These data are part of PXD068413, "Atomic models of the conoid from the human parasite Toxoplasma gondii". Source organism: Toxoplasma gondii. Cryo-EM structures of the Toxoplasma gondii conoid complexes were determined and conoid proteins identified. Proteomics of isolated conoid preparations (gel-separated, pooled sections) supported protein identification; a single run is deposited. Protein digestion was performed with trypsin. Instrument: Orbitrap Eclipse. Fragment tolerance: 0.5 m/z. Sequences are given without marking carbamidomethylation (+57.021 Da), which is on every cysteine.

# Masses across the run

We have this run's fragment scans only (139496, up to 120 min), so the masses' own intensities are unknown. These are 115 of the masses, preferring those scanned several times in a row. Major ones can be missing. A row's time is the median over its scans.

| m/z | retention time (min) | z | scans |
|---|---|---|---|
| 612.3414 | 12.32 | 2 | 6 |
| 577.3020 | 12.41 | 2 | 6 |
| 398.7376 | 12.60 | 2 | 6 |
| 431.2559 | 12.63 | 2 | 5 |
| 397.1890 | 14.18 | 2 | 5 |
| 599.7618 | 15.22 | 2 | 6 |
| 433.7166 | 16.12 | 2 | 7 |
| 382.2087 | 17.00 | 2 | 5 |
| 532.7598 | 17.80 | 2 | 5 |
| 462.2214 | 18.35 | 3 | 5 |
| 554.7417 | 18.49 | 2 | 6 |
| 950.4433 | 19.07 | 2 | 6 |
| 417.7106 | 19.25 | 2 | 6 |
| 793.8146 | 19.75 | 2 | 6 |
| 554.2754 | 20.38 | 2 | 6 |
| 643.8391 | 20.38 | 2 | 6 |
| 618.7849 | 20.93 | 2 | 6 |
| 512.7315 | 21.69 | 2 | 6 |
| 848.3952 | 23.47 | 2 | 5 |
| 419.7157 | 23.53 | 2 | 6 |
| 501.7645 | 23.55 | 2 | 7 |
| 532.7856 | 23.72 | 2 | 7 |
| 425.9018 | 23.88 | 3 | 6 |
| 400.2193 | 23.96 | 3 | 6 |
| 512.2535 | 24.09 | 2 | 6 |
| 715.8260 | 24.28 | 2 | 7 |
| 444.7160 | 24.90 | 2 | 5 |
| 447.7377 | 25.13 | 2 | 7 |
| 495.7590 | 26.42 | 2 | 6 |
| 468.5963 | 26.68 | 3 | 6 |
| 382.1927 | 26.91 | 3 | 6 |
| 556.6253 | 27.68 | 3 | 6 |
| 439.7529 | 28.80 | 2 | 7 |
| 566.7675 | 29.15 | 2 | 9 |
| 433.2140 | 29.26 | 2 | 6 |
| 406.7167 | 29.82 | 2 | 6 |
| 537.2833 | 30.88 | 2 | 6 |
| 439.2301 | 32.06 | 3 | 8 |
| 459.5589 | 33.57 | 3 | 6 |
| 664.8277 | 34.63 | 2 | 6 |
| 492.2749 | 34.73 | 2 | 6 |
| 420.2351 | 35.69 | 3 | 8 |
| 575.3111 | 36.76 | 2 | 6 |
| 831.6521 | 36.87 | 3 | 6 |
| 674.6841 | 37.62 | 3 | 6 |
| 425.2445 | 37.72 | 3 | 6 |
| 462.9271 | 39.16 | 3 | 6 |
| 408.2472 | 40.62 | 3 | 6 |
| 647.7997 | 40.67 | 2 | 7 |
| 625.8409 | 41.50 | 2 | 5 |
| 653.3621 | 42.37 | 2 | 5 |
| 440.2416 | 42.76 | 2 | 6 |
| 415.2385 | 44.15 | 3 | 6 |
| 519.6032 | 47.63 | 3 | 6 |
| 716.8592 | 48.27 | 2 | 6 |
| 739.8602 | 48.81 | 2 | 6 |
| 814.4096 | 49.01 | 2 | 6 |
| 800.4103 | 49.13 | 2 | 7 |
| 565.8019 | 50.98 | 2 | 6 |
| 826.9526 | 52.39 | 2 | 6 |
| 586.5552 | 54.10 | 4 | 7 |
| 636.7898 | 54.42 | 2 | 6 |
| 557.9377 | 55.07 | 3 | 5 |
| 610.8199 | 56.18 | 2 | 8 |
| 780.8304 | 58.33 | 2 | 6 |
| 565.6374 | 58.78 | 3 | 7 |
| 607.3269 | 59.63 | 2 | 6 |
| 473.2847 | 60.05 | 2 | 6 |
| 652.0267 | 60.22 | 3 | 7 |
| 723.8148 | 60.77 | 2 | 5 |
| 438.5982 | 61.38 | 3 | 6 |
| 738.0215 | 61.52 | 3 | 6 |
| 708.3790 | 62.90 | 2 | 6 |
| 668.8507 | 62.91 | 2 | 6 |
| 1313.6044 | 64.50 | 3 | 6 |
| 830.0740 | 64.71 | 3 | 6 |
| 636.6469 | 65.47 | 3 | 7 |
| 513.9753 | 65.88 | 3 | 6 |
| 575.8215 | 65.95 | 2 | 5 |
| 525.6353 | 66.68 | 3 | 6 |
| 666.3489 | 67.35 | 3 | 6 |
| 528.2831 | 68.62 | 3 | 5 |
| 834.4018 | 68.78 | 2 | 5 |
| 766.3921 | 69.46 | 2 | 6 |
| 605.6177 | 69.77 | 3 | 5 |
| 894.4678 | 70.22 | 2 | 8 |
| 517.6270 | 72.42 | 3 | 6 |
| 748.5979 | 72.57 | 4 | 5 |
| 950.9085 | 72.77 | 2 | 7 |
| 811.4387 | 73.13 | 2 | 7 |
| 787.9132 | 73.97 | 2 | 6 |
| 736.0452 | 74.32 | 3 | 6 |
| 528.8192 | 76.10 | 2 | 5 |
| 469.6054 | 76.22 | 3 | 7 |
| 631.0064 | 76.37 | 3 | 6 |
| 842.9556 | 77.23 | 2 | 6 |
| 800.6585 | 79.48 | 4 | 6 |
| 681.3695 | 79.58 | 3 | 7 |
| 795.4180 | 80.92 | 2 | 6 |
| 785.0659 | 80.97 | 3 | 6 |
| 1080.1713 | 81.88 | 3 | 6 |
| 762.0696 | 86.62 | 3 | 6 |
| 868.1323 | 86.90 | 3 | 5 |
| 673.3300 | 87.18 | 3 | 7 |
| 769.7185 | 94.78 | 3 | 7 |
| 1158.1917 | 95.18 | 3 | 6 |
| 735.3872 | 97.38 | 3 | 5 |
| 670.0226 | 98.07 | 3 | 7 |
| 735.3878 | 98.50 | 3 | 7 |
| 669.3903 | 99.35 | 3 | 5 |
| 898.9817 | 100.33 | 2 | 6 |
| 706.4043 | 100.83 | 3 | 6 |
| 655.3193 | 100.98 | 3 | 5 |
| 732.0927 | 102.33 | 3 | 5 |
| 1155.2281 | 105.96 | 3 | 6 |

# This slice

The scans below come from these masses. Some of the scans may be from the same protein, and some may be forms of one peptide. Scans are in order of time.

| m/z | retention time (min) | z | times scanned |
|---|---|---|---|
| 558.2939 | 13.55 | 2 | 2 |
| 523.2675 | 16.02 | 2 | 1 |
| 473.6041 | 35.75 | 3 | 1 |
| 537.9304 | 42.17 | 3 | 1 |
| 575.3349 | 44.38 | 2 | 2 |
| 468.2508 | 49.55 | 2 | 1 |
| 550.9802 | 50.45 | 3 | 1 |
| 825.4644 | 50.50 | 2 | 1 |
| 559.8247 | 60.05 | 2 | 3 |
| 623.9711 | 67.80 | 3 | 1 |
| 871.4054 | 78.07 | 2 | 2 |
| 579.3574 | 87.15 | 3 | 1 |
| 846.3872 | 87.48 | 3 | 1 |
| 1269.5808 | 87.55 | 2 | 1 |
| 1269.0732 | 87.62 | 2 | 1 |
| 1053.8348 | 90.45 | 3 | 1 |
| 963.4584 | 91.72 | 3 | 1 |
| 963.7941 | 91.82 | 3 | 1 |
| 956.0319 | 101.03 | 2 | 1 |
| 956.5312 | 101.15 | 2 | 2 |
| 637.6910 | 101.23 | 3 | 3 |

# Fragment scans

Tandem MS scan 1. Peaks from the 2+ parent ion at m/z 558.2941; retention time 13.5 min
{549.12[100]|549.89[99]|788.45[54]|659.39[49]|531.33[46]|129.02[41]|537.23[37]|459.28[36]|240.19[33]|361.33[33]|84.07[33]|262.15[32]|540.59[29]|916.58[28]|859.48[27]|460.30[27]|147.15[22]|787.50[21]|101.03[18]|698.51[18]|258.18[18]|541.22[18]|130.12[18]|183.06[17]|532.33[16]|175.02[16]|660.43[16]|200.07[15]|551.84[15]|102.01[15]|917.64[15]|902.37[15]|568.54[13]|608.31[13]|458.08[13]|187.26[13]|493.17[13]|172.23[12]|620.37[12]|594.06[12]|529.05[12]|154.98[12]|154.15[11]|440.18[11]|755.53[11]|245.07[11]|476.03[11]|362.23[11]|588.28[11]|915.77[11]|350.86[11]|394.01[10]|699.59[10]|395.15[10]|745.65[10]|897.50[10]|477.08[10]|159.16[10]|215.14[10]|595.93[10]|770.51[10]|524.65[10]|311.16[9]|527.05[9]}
Ion assignments: 175.02 y1 | 262.15 y2 | 361.33 y3 | 460.30 y4 | 531.33 y5 | 659.39 y6 | 787.50 y7 | 916.58 y8 | 200.07 b2 | 183.06 b2-NH3 | 311.16 b3-H2O | 440.18 b4-NH3 | 101.03 a1 | 549.12 precursor-H2O²⁺ | 362.23 y3 13C | 532.33 y5 13C | 660.43 y6 13C | 917.64 y8 13C
Ranking:
1) QAEQQAVVSR - near certain, 99%
Source protein: Uncharacterized protein (TGME49_202220, S8F387)

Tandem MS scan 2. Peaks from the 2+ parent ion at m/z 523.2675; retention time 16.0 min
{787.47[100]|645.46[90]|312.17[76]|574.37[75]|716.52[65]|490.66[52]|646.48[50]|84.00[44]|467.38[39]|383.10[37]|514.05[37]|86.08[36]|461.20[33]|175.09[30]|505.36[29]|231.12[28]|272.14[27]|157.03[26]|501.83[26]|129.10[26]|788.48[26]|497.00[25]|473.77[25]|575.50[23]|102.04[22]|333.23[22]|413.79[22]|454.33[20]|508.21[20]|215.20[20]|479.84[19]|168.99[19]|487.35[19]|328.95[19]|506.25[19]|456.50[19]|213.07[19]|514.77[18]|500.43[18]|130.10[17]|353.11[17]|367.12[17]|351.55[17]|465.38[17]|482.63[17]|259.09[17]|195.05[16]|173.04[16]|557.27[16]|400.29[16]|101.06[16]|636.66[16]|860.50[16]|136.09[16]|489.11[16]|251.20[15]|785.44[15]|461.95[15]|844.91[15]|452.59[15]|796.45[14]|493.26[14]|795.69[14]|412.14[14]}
Ion assignments: 175.09 y1 | 333.23 y3 | 461.20 y4 | 574.37 y5 | 645.46 y6 | 716.52 y7 | 787.47 y8 | 259.09 b2 | 312.17 b3-H2O | 383.10 b4-H2O | 102.04 a1 | 231.12 a2 | 514.05 precursor-H2O²⁺ | 86.08 Imm-L/I | 575.50 y5 13C | 646.48 y6 13C | 788.48 y8 13C
Ranking:
1) EEAAALQSAR - near certain, 99%
Source protein: Uncharacterized protein (TGME49_202220, S8F387)

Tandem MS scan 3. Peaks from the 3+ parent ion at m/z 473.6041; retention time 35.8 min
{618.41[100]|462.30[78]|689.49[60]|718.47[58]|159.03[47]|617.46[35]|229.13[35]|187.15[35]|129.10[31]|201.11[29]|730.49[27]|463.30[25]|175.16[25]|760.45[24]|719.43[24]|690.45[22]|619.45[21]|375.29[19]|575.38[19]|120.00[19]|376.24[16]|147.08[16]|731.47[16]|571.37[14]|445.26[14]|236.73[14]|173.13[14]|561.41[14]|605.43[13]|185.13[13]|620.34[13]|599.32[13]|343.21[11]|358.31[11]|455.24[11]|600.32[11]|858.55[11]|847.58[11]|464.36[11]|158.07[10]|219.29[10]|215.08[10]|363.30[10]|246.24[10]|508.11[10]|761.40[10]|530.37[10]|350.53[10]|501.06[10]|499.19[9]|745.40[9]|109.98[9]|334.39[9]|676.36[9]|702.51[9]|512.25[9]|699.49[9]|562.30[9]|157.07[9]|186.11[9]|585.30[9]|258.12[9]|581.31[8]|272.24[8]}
Ion assignments: 175.16 y1 | 375.29 y3 | 462.30 y4 | 561.41 y5 | 618.41 y6 | 689.49 y7 | 530.37 b5 | 617.46 b6 | 730.49 b7 | 858.55 b9 | 599.32 b6-H2O | 445.26 y9²⁺ or y4-NH3 | 463.30 y4 13C | 619.45 y6 13C | 690.45 y7 13C | 731.47 b7 13C
Ranking:
1) KNVTSSLAGVSSLR - near certain, 99%
Source protein: Uncharacterized protein (TGME49_202220, S8F387)

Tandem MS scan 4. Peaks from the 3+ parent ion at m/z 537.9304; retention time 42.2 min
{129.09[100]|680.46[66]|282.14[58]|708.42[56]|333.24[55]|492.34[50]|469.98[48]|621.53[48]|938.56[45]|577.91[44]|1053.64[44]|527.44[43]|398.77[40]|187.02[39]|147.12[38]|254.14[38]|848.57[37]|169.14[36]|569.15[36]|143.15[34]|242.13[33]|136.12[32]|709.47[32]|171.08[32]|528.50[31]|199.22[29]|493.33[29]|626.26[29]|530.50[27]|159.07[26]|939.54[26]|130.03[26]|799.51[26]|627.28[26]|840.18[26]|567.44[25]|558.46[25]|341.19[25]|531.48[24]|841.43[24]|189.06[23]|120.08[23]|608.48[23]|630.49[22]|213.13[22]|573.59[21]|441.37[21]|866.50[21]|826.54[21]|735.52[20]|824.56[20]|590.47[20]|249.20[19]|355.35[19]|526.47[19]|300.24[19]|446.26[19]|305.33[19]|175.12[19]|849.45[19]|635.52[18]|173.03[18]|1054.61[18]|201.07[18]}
Ion assignments: 147.12 y1 | 333.24 y2 | 446.26 y3 | 680.46 y5 | 824.56 y7 | 441.37 y8²⁺ | 938.56 y9 | 469.98 y9²⁺ | 1053.64 y10 | 527.44 y10²⁺ | 577.91 y11²⁺ | 621.53 y12²⁺ | 187.02 b2 | 300.24 b3 | 129.09 y1-H2O | 169.14 b2-H2O | 159.07 Imm-W | 939.54 y9 13C | 1054.61 y10 13C
Ranking:
1) EGLASTDGGGSPHLWK - near certain, 99%
Source protein: Uncharacterized protein (TGME49_202220, S8F387)

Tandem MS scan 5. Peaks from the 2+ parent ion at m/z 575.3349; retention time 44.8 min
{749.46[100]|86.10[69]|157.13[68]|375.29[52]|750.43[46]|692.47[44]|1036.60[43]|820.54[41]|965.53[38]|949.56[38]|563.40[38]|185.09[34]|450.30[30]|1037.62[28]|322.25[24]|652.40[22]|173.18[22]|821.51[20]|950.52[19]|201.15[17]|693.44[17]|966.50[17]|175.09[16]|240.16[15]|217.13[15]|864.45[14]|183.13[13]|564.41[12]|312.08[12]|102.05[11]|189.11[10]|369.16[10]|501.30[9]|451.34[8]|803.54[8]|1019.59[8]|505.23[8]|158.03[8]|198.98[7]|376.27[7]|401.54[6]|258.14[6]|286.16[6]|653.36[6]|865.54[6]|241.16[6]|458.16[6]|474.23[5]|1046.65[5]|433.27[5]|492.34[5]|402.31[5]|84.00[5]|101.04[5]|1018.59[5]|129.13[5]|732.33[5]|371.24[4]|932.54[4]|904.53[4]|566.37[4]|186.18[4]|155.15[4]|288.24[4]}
Ion assignments: 175.09 y1 | 458.16 y4 | 652.40 y6 | 864.45 y8 | 965.53 y9 | 1036.60 y10 | 185.09 b2 | 286.16 b3 | 692.47 b7 | 821.51 b8 | 1018.59 y10-H2O | 1019.59 y10-NH3 | 803.54 b8-H2O | 157.13 a2 | 258.14 a3 | 566.37 precursor-H2O²⁺ | 653.36 y6 13C | 693.44 b7 13C | 865.54 y8 13C | 966.50 y9 13C | 1037.62 y10 13C
Ranking:
1) LATVIPPEPGR - near certain, 99%
Source protein: Uncharacterized protein (TGME49_202220, S8F387)

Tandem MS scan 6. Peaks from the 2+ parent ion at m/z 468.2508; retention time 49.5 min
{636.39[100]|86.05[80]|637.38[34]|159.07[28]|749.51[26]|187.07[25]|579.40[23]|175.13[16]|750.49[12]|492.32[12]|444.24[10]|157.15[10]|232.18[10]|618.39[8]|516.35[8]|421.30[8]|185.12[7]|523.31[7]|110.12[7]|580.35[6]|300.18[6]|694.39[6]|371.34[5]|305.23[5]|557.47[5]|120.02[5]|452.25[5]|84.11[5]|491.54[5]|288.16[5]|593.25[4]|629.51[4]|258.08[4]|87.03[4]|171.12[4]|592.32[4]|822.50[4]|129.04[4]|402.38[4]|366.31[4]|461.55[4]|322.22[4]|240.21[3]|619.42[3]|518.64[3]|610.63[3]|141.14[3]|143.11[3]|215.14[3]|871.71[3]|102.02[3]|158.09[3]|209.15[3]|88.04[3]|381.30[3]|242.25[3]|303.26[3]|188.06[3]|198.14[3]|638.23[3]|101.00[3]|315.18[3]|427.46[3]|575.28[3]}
Ion assignments: 175.13 y1 | 322.22 y2 | 421.30 y3 | 492.32 y4 | 579.40 y5 | 636.39 y6 | 749.51 y7 | 187.07 b2 | 300.18 b3 | 444.24 b5 | 157.15 y1-H2O | 305.23 y2-NH3 | 618.39 y6-H2O | 159.07 a2 | 86.05 Imm-L/I | 120.02 Imm-F | 580.35 y5 13C | 637.38 y6 13C | 750.49 y7 13C
Ranking:
1) DALGSAVFR - near certain, 99%
Source protein: Uncharacterized protein (TGME49_202220, S8F387)

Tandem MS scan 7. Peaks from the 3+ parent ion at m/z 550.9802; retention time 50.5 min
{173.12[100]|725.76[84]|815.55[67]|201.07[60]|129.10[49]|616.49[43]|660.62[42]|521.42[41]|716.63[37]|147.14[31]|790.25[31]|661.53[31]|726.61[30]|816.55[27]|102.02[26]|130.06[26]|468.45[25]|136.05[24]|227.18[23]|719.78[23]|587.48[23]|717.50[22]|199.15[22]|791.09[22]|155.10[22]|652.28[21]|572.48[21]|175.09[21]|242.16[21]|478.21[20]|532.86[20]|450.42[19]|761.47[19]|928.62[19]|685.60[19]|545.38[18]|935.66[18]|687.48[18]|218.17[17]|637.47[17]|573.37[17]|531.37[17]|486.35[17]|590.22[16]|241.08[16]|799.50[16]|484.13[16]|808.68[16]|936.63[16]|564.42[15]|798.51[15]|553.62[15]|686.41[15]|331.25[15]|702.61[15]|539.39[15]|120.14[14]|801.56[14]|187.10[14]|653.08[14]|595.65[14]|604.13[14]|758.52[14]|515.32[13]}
Ion assignments: 147.14 y1 | 218.17 y2 | 331.25 y3 | 572.48 y5 | 685.60 y6 | 798.51 y7 | 935.66 y8 | 468.45 y8²⁺ | 725.76 y12²⁺ | 790.25 y13²⁺ | 201.07 b2 | 604.13 b10²⁺ | 660.62 b11²⁺ | 129.10 y1-H2O | 173.12 a2 | 716.63 b12²⁺ or y12-H2O²⁺
Ranking:
1) AEEEQKHLLQLLAK via the M+1 peak - near certain, 98%
Source protein: Uncharacterized protein (TGME49_202220, S8F387)

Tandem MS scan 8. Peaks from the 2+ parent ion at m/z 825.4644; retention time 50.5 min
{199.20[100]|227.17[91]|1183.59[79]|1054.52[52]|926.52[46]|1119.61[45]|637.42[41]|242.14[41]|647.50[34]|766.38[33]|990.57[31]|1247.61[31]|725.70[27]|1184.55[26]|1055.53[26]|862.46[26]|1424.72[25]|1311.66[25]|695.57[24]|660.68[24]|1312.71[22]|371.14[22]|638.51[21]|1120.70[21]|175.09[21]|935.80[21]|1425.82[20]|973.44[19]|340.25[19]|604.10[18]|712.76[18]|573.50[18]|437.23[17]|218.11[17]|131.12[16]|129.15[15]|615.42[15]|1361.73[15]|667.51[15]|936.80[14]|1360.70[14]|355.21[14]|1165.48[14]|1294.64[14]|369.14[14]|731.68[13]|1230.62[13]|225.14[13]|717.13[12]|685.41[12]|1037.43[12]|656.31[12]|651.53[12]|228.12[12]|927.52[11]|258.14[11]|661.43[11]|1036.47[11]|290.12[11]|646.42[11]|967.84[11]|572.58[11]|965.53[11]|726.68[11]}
Ion assignments: 218.11 y2 | 572.58 y5 | 685.41 y6 | 935.80 y8 | 725.70 y12²⁺ | 965.53 b8 | 129.15 y1-H2O | 667.51 y6-H2O | 936.80 y8 13C
Ranking:
1) AEEEQKHLLQLLAK - toss-up, 55%
Source protein: Uncharacterized protein (TGME49_202220, S8F387), if the peptide is right

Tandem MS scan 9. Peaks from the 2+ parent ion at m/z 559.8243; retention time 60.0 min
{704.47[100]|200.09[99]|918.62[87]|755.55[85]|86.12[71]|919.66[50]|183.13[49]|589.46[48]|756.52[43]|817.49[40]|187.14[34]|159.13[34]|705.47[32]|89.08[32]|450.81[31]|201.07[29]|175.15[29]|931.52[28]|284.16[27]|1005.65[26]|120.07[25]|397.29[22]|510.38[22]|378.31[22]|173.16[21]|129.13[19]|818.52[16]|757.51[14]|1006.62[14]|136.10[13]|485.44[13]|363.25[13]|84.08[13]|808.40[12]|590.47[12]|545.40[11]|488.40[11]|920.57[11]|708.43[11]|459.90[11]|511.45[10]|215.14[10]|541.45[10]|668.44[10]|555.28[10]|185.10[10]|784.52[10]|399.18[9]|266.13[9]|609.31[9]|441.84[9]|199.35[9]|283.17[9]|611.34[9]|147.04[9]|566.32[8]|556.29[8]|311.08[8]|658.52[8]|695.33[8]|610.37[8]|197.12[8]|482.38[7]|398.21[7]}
Ion assignments: 175.15 y1 | 488.40 y4 | 589.46 y5 | 704.47 y6 | 817.49 y7 | 918.62 y8 | 459.90 y8²⁺ | 1005.65 y9 | 183.13 b2-H2O | 284.16 b3-H2O | 397.29 b4-H2O | 173.16 a2 | 398.21 b4-H2O 13C | 590.47 y5 13C | 705.47 y6 13C | 818.52 y7 13C | 919.66 y8 13C | 1006.62 y9 13C
Ranking:
1) LSTLDTSILR - near certain, 99%
Source protein: Uncharacterized protein (TGME49_202220, S8F387)

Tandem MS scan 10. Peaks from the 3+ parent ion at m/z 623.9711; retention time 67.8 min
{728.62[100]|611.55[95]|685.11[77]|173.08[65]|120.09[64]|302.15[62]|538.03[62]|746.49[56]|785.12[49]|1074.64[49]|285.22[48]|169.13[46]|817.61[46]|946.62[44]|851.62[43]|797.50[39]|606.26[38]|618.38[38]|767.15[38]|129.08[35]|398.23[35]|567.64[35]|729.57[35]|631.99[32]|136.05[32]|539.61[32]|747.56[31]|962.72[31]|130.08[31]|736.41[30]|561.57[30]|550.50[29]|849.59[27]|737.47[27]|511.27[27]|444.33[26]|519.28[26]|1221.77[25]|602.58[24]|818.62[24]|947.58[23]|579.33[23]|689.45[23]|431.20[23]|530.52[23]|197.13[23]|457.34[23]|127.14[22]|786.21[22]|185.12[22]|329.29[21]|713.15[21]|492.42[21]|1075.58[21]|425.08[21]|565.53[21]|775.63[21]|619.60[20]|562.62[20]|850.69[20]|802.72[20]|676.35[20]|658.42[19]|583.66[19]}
Ion assignments: 519.28 y4 | 618.38 y5 | 689.45 y6 | 746.49 y7 | 817.61 y8 | 946.62 y9 | 1074.64 y11 | 538.03 y11²⁺ | 1221.77 y12 | 611.55 y12²⁺ | 685.11 y13²⁺ | 457.34 y13³⁺ | 728.62 y14²⁺ | 785.12 y15²⁺ | 849.59 y16²⁺ | 173.08 b2 | 302.15 b3 | 676.35 b14²⁺ | 129.08 y1-H2O | 602.58 y12-H2O²⁺ | 775.63 b16-H2O²⁺ | 120.09 Imm-F | 747.56 y7 13C | 818.62 y8 13C | 947.58 y9 13C | 1075.58 y11 13C
Ranking:
1) GDELSFFGAEAGAVSERK - near certain, 99%
Source protein: Uncharacterized protein (TGME49_202220, S8F387)

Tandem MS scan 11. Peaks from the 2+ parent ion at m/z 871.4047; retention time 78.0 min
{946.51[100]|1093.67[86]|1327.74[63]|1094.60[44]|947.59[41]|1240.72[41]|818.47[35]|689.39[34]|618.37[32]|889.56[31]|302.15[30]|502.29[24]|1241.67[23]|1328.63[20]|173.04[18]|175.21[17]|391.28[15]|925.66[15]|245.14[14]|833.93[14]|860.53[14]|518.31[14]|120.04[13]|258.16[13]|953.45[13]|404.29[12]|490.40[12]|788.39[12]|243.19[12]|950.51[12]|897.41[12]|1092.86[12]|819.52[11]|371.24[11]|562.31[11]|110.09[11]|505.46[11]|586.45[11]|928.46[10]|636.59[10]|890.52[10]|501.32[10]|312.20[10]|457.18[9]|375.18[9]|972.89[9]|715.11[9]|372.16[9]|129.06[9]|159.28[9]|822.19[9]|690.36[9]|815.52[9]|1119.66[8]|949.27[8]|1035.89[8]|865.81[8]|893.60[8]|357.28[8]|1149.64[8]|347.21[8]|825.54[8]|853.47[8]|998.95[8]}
Compared with scan 10, this peptide measures about 128.10 Da lighter. The peaks in common include scan 10's b2 and b3. Shifted by that mass: that scan's y4 to 391.28 (y3 here), y5 to 490.40 (y4 here), y7 to 618.37 (y6 here), y8 to 689.39 (y7 here), y9 to 818.47 (y8 here).
Ion assignments: 175.21 y1 | 391.28 y3 | 490.40 y4 | 618.37 y6 | 689.39 y7 | 818.47 y8 | 889.56 y9 | 946.51 y10 | 1093.67 y11 | 1240.72 y12 | 1327.74 y13 | 173.04 b2 | 302.15 b3 | 502.29 b5 | 853.47 b8 | 120.04 Imm-F | 690.36 y7 13C | 819.52 y8 13C | 890.52 y9 13C | 947.59 y10 13C | 1094.60 y11 13C | 1241.67 y12 13C | 1328.63 y13 13C
Ranking:
1) GDELSFFGAEAGAVSER - near certain, 99%
Source protein: Uncharacterized protein (TGME49_202220, S8F387)

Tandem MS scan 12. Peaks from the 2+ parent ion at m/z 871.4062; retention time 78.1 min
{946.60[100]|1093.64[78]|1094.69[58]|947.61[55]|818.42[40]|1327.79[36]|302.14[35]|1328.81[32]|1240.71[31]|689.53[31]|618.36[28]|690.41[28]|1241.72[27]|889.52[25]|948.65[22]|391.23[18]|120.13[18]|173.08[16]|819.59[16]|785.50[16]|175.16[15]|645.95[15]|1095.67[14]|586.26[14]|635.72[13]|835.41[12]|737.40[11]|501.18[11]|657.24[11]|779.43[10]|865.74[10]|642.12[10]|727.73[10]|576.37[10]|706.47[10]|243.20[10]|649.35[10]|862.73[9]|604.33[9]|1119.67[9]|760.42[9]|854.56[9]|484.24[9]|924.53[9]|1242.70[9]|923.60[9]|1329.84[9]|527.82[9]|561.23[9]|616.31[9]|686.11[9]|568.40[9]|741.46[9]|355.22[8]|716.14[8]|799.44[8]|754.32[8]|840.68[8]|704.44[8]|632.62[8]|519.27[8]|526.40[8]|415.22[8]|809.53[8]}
The same precursor as scan 11 and at about the same time. Recurring here: that scan's y6, y7, y8, y9, y10, y11, y12 and y13.
Ion assignments: 175.16 y1 | 391.23 y3 | 561.23 y5 | 618.36 y6 | 689.53 y7 | 818.42 y8 | 889.52 y9 | 946.60 y10 | 1093.64 y11 | 1240.71 y12 | 1327.79 y13 | 785.50 y15²⁺ | 173.08 b2 | 302.14 b3 | 415.22 b4 | 649.35 b6 | 924.53 b9 | 484.24 b5-H2O | 835.41 b8-H2O | 862.73 precursor-H2O²⁺ | 120.13 Imm-F | 819.59 y8 13C | 947.61 y10 13C | 1094.69 y11 13C | 1241.72 y12 13C | 1328.81 y13 13C
Ranking:
1) GDELSFFGAEAGAVSER - near certain, 99%
Source protein: Uncharacterized protein (TGME49_202220, S8F387)

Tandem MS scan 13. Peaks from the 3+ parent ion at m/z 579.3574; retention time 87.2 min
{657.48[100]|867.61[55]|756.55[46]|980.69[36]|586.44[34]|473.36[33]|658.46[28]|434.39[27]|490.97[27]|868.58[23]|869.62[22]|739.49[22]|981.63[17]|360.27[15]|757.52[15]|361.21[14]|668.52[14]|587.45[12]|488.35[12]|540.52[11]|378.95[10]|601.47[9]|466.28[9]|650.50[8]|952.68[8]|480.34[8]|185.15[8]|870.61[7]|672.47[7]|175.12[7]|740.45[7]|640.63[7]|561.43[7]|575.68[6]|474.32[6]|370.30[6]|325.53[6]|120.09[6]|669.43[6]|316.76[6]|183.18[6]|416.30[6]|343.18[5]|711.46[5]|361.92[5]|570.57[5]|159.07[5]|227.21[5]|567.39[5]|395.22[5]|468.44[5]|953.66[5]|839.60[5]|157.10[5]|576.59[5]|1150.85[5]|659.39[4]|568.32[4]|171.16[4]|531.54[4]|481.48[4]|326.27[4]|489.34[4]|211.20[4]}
Ion assignments: 175.12 y1 | 360.27 y3 | 473.36 y4 | 586.44 y5 | 657.48 y6 | 756.55 y7 | 378.95 y7²⁺ | 480.34 b4 | 567.39 b5 | 668.52 b6 | 739.49 b7 | 370.30 b7²⁺ | 867.61 b8 | 434.39 b8²⁺ | 980.69 b9 | 490.97 b9²⁺ | 540.52 b10²⁺ | 1150.85 b11 | 650.50 b6-H2O | 952.68 a9 | 474.32 y4 13C | 587.45 y5 13C | 658.46 y6 13C | 669.43 b6 13C | 740.45 b7 13C | 757.52 y7 13C | 868.58 b8 13C | 981.63 b9 13C
Ranking:
1) RPLLSTAQLVALLNAR - near certain, 99%
Source protein: Uncharacterized protein (TGME49_202220, S8F387)

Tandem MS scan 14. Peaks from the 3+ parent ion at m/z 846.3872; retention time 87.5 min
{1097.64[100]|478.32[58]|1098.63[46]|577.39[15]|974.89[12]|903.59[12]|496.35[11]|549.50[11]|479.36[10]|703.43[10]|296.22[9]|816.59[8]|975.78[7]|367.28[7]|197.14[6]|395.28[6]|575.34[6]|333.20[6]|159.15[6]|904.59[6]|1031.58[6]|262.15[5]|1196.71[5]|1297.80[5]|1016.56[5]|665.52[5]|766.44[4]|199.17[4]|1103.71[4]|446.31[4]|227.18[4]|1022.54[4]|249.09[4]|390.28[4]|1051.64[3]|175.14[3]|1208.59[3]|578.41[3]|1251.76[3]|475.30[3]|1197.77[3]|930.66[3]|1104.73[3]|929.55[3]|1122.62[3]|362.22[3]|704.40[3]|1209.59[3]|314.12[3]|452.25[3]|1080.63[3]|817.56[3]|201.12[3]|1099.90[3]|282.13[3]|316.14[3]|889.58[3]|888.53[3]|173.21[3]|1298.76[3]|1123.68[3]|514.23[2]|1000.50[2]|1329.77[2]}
Ion assignments: 175.14 y1 | 262.15 y2 | 333.20 y3 | 446.31 y4 | 575.34 y5 | 703.43 y6 | 816.59 y7 | 903.59 y8 | 452.25 y8²⁺ | 1016.56 y9 | 1103.71 y10 | 1329.77 y12 | 665.52 y12²⁺ | 889.58 y16²⁺ | 1022.54 b9 | 1208.59 b11 | 704.40 y6 13C | 817.56 y7 13C | 904.59 y8 13C | 1104.73 y10 13C | 1209.59 b11 13C
Ranking:
1) GTWEGDNFDADPESLSLQEIASR - very likely, 90%
Source protein: Uncharacterized protein (TGME49_202220, S8F387)

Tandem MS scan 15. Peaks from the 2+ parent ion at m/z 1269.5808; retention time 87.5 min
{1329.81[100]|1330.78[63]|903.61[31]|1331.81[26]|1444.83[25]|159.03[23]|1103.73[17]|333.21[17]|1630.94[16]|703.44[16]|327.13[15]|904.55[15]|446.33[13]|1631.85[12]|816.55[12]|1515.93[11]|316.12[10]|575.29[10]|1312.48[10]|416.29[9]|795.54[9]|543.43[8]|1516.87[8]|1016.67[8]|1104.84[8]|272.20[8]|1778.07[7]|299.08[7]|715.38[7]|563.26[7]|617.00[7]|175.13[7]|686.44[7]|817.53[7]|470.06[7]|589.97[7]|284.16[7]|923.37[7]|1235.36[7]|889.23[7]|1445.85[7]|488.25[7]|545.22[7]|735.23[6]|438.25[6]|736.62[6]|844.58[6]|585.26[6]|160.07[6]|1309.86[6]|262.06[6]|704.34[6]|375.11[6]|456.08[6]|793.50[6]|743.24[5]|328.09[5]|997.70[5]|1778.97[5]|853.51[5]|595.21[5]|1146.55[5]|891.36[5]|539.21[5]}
Ion assignments: 175.13 y1 | 333.21 y3 | 446.33 y4 | 575.29 y5 | 703.44 y6 | 816.55 y7 | 903.61 y8 | 1016.67 y9 | 1103.73 y10 | 617.00 y11²⁺ | 1329.81 y12 | 1444.83 y13 | 1515.93 y14 | 1630.94 y15 | 1778.07 y16 | 686.44 y6-NH3 | 327.13 b3-H2O | 743.24 b7-NH3 | 704.34 y6 13C | 817.53 y7 13C | 904.55 y8 13C | 1104.84 y10 13C | 1330.78 y12 13C | 1445.85 y13 13C | 1516.87 y14 13C | 1631.85 y15 13C | 1778.97 y16 13C
Ranking:
1) GTWEGDNFDADPESLSLQEIASR via the M+1 peak - near certain, 98%
Source protein: Uncharacterized protein (TGME49_202220, S8F387)

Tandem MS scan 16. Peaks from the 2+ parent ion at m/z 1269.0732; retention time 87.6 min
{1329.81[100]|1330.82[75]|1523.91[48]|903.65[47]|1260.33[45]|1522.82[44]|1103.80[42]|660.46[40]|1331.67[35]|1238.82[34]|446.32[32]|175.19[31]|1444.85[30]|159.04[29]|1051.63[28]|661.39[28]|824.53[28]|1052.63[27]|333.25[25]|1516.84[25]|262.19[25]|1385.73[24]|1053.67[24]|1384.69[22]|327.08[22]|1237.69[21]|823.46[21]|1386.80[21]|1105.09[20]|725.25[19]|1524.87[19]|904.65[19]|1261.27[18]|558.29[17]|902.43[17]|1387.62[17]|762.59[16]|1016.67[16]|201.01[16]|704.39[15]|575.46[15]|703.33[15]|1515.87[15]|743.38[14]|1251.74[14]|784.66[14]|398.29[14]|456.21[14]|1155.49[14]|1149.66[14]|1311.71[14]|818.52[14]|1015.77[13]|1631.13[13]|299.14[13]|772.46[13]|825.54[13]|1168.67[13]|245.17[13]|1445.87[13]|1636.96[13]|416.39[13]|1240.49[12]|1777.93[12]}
The same neutral mass as scan 14, at another charge and at about the same time. The peaks in common include scan 14's y3, y4, y5, y6, y8, y9, y10 and y12.
Ion assignments: 175.19 y1 | 262.19 y2 | 333.25 y3 | 446.32 y4 | 575.46 y5 | 703.33 y6 | 903.65 y8 | 1016.67 y9 | 1103.80 y10 | 1329.81 y12 | 1444.85 y13 | 1515.87 y14 | 1777.93 y16 | 245.17 y2-NH3 | 558.29 y5-NH3 | 1311.71 y12-H2O | 456.21 b4-H2O | 743.38 b7-NH3 | 1260.33 precursor-H2O²⁺ | 904.65 y8 13C | 1330.82 y12 13C | 1445.87 y13 13C
Ranking:
1) GTWEGDNFDADPESLSLQEIASR - near certain, 99%
Source protein: Uncharacterized protein (TGME49_202220, S8F387)

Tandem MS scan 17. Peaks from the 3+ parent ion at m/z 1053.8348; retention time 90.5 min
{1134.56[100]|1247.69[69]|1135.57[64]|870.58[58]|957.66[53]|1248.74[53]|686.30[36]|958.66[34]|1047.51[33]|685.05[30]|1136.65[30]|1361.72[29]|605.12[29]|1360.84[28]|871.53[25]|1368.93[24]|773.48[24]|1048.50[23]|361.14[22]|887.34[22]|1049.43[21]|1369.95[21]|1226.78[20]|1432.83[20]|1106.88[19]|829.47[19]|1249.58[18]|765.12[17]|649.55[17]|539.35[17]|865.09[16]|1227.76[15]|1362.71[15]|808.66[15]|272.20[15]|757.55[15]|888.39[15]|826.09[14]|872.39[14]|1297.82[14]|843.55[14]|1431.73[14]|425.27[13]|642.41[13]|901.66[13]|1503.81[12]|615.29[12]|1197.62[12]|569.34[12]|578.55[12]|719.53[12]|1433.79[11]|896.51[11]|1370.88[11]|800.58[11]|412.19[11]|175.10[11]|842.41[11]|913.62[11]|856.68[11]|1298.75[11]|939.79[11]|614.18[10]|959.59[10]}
Ion assignments: 175.10 y1 | 425.27 y3 | 539.35 y4 | 686.30 y5 | 773.48 y6 | 1047.51 y8 | 1134.56 y9 | 1247.69 y10 | 1360.84 y11 | 1431.73 y12 | 896.51 y15²⁺ | 272.20 b2 | 757.55 b7 | 870.58 b8 | 578.55 b11²⁺ | 1226.78 b12 | 614.18 b12²⁺ | 1297.82 b13 | 649.55 b13²⁺ | 685.05 b14²⁺ | 765.12 b15²⁺ | 829.47 b16²⁺ | 865.09 b17²⁺ | 871.53 b8 13C | 1048.50 y8 13C | 1135.57 y9 13C | 1227.76 b12 13C | 1248.74 y10 13C | 1298.75 b13 13C | 1361.72 y11 13C
Ranking:
1) DRLTEAALSPTAAACEAALLSCNSFNSYR - near certain, 99%
Source protein: Uncharacterized protein (TGME49_202220, S8F387)

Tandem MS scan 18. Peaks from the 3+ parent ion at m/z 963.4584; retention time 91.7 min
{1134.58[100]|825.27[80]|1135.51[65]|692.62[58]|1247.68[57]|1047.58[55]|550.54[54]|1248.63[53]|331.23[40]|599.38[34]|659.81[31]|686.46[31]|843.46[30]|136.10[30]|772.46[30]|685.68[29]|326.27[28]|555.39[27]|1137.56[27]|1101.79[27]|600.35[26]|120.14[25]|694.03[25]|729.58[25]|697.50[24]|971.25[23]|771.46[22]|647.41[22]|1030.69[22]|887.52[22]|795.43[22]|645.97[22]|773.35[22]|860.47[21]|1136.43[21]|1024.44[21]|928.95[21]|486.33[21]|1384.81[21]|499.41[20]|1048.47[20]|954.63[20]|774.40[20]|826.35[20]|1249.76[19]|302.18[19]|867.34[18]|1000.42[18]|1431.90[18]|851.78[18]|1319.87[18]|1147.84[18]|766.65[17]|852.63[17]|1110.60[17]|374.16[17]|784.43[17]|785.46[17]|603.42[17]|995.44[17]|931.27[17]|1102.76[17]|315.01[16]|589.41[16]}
Relative to scan 17, the neutral mass is about 271.13 Da lighter. Recurring here: that scan's y8, y9, y10 and y12. Shifted by that mass, divided by the ion's charge: that scan's b7 to 486.33 (b5 here), b8 to 599.38 (b6 here), b16²⁺ to 694.03 (b14²⁺ here), b17²⁺ to 729.58 (b15²⁺ here).
Ion assignments: 887.52 y7 | 1047.58 y8 | 1134.58 y9 | 1247.68 y10 | 1431.90 y12 | 486.33 b5 | 599.38 b6 | 694.03 b14²⁺ | 729.58 b15²⁺ | 326.27 b3-H2O | 686.46 y5 or b7 | 120.14 Imm-F | 136.10 Imm-Y | 1048.47 y8 13C | 1135.51 y9 13C | 1248.63 y10 13C
Ranking:
1) LTEAALSPTAAACEAALLSCNSFNSYR - very likely, 90%
Source protein: Uncharacterized protein (TGME49_202220, S8F387)

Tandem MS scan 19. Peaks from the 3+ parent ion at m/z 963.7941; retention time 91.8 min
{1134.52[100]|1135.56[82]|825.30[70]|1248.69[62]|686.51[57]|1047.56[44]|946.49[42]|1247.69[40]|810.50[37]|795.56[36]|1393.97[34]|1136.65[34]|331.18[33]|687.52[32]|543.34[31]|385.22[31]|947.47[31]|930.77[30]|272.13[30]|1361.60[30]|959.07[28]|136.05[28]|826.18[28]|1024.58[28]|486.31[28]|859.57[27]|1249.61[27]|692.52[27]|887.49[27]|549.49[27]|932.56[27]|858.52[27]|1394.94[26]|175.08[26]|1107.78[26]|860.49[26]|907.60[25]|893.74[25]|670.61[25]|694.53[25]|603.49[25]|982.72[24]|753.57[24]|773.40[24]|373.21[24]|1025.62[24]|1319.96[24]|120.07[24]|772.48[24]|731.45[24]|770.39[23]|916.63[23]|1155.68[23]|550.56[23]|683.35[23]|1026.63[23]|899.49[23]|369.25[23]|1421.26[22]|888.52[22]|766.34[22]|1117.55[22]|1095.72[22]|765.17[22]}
Ion assignments: 175.08 y1 | 773.40 y6 | 887.49 y7 | 1047.56 y8 | 1134.52 y9 | 1247.69 y10 | 486.31 b5 | 765.17 b16²⁺ | 1117.55 y9-NH3 | 686.51 b7 or y5 | 120.07 Imm-F | 136.05 Imm-Y | 1135.56 y9 13C
Ranking:
1) LTEAALSPTAAACEAALLSCNSFNSYR via the M+1 peak - very likely, 90%
Source protein: Uncharacterized protein (TGME49_202220, S8F387)

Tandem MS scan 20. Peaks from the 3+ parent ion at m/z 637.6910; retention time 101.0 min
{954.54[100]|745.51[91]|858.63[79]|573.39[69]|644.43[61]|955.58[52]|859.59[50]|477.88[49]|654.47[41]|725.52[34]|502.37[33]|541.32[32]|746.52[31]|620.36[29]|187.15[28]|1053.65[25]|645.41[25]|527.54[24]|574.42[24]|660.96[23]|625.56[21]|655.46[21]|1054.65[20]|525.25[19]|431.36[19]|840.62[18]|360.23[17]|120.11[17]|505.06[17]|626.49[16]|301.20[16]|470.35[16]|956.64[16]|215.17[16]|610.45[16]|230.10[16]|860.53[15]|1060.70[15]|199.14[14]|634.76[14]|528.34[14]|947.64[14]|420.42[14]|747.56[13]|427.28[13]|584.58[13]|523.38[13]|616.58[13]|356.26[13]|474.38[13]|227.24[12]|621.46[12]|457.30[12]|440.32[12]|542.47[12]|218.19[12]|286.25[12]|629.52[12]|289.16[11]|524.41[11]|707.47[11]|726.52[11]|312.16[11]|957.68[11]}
Ion assignments: 218.19 y2 | 289.16 y3 | 360.23 y4 | 431.36 y5 | 502.37 y6 | 573.39 y7 | 644.43 y8 | 745.51 y9 | 858.63 y10 | 629.52 y14²⁺ | 199.14 b2 | 470.35 b5 | 541.32 b6 | 654.47 b7 | 725.52 b8 | 954.54 b10 | 477.88 b10²⁺ | 1053.65 b11 | 527.54 b11²⁺ | 634.76 b13²⁺ | 840.62 y10-H2O | 523.38 b6-H2O | 707.47 b8-H2O | 625.56 b13-H2O²⁺ | 660.96 b14-H2O²⁺ | 542.47 b6 13C | 574.42 y7 13C | 645.41 y8 13C | 655.46 b7 13C | 726.52 b8 13C | 746.52 y9 13C | 859.59 y10 13C | 955.58 b10 13C | 1054.65 b11 13C
Ranking:
1) TPISAALANDVLTAAAAAAAK - near certain, 99%
Source protein: Uncharacterized protein (TGME49_202220, S8F387)

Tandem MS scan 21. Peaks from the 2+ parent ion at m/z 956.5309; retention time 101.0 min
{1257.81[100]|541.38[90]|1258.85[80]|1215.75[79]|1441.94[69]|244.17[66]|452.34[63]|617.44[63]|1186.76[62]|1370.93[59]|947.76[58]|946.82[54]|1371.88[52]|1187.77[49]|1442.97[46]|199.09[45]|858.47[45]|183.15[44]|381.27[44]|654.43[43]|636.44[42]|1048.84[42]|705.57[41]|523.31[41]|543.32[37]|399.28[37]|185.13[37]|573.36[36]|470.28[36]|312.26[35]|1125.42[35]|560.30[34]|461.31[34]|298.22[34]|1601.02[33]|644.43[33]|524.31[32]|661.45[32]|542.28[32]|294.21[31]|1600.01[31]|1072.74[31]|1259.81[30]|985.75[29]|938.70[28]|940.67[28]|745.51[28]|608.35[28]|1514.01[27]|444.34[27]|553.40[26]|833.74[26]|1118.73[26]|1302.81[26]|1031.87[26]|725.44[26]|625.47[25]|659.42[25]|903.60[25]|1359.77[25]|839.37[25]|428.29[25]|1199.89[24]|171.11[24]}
Ion assignments: 573.36 y7 | 644.43 y8 | 745.51 y9 | 858.47 y10 | 1072.74 y12 | 1186.76 y13 | 1257.81 y14 | 1370.93 y15 | 1441.94 y16 | 1600.01 y18 | 199.09 b2 | 312.26 b3 | 399.28 b4 | 470.28 b5 | 541.38 b6 | 654.43 b7 | 725.44 b8 | 839.37 b9 | 940.67 y11-NH3 | 294.21 b3-H2O | 381.27 b4-H2O | 452.34 b5-H2O | 523.31 b6-H2O | 636.44 b7-H2O | 171.11 a2 | 946.82 precursor-H2O²⁺ | 542.28 b6 13C | 1187.77 y13 13C | 1258.85 y14 13C | 1371.88 y15 13C | 1442.97 y16 13C | 1601.02 y18 13C
Ranking:
1) TPISAALANDVLTAAAAAAAK via the M+1 peak - near certain, 99%
Source protein: Uncharacterized protein (TGME49_202220, S8F387)

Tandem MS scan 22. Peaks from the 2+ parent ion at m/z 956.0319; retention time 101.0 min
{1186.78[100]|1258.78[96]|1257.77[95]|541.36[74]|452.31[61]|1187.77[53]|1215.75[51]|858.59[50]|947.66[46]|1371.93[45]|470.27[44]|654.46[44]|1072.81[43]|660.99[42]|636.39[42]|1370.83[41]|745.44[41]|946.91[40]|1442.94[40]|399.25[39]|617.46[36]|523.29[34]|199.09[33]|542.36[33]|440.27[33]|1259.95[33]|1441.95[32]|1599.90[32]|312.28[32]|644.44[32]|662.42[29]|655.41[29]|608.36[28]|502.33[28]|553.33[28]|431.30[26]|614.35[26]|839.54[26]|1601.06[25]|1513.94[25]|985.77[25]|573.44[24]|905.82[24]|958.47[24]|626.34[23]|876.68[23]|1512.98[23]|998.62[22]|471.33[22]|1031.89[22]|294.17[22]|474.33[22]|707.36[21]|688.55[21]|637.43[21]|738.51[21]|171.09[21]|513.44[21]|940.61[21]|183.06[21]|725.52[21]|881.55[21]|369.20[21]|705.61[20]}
The same neutral mass as scan 20, at another charge and at about the same time. Recurring here: scan 20's b7, b8, y5, y6, y7, y8, y9 and y10.
Ion assignments: 431.30 y5 | 502.33 y6 | 573.44 y7 | 644.44 y8 | 745.44 y9 | 858.59 y10 | 1072.81 y12 | 1186.78 y13 | 1257.77 y14 | 1370.83 y15 | 1441.95 y16 | 1512.98 y17 | 1599.90 y18 | 905.82 y20²⁺ | 199.09 b2 | 312.28 b3 | 399.25 b4 | 470.27 b5 | 541.36 b6 | 654.46 b7 | 725.52 b8 | 839.54 b9 | 940.61 y11-NH3 | 294.17 b3-H2O | 452.31 b5-H2O | 523.29 b6-H2O | 636.39 b7-H2O | 707.36 b8-H2O | 171.09 a2 | 513.44 a6 | 626.34 y8-H2O or a7 | 946.91 precursor-H2O²⁺ | 542.36 b6 13C | 637.43 b7-H2O 13C | 1187.77 y13 13C | 1513.94 y17 13C | 1601.06 y18 13C
Ranking:
1) TPISAALANDVLTAAAAAAAK - near certain, 99%
Source protein: Uncharacterized protein (TGME49_202220, S8F387)

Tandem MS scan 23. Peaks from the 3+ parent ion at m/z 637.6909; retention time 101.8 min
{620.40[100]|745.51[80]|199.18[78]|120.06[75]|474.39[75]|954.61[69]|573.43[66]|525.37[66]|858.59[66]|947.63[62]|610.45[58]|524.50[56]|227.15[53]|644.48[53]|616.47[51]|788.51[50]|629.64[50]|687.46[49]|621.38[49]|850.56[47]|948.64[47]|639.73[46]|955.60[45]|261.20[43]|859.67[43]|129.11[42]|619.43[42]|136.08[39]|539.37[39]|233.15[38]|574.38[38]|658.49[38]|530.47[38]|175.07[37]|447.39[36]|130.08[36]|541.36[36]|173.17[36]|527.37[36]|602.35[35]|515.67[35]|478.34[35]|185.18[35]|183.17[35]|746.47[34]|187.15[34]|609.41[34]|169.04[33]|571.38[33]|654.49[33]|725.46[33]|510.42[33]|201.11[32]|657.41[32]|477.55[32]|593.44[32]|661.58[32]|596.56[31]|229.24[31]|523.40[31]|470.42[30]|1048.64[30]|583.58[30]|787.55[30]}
Same precursor as scan 20. Shared peaks include scan 20's b8, b10, b11²⁺, y7, y8, y9, y10 and y14²⁺.
Ion assignments: 573.43 y7 | 644.48 y8 | 745.51 y9 | 858.59 y10 | 629.64 y14²⁺ | 199.18 b2 | 470.42 b5 | 541.36 b6 | 654.49 b7 | 725.46 b8 | 954.61 b10 | 527.37 b11²⁺ | 746.47 y9 13C | 859.67 y10 13C | 955.60 b10 13C
Ranking:
1) TPISAALANDVLTAAAAAAAK - near certain, 99%
Source protein: Uncharacterized protein (TGME49_202220, S8F387)

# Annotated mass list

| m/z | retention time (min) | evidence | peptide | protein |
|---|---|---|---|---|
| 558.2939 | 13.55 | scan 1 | QAEQQAVVSR | Uncharacterized protein (S8F387) |
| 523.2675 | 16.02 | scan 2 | EEAAALQSAR | Uncharacterized protein (S8F387) |
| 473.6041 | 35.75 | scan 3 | KNVTSSLAGVSSLR | Uncharacterized protein (S8F387) |
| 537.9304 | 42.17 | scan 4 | EGLASTDGGGSPHLWK | Uncharacterized protein (S8F387) |
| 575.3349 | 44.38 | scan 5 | LATVIPPEPGR | Uncharacterized protein (S8F387) |
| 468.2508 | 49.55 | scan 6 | DALGSAVFR | Uncharacterized protein (S8F387) |
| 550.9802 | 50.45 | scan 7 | AEEEQKHLLQLLAK via the M+1 peak | Uncharacterized protein (S8F387) |
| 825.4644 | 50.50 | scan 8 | AEEEQKHLLQLLAK (uncertain) | Uncharacterized protein (S8F387), if the peptide is right |
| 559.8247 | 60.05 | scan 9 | LSTLDTSILR | Uncharacterized protein (S8F387) |
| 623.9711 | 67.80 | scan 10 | GDELSFFGAEAGAVSERK | Uncharacterized protein (S8F387) |
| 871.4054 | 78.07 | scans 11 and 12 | GDELSFFGAEAGAVSER | Uncharacterized protein (S8F387) |
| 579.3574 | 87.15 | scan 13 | RPLLSTAQLVALLNAR | Uncharacterized protein (S8F387) |
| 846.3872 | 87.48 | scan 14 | GTWEGDNFDADPESLSLQEIASR | Uncharacterized protein (S8F387) |
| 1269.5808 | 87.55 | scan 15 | GTWEGDNFDADPESLSLQEIASR via the M+1 peak | Uncharacterized protein (S8F387) |
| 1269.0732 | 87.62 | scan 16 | GTWEGDNFDADPESLSLQEIASR | Uncharacterized protein (S8F387) |
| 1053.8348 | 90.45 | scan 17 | DRLTEAALSPTAAACEAALLSCNSFNSYR | Uncharacterized protein (S8F387) |
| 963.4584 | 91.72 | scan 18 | LTEAALSPTAAACEAALLSCNSFNSYR | Uncharacterized protein (S8F387) |
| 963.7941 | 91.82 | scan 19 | LTEAALSPTAAACEAALLSCNSFNSYR via the M+1 peak | Uncharacterized protein (S8F387) |
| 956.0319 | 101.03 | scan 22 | TPISAALANDVLTAAAAAAAK | Uncharacterized protein (S8F387) |
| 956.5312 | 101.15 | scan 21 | TPISAALANDVLTAAAAAAAK via the M+1 peak | Uncharacterized protein (S8F387) |
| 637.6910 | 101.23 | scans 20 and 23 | TPISAALANDVLTAAAAAAAK | Uncharacterized protein (S8F387) |

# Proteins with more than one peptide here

- Scans 1, 2, 3, 4, 5, 6, 7, 9, 10, 11, 12, 13, 14, 15, 16, 17, 18, 19, 20, 21, 22 and 23: 15 peptides of Uncharacterized protein (TGME49_202220, S8F387). These scans cover residues 33-42, 66-128, 154-169, 181-227, 252-291 and 299-322 of its 1148 residues. Scan 8 may belong here too.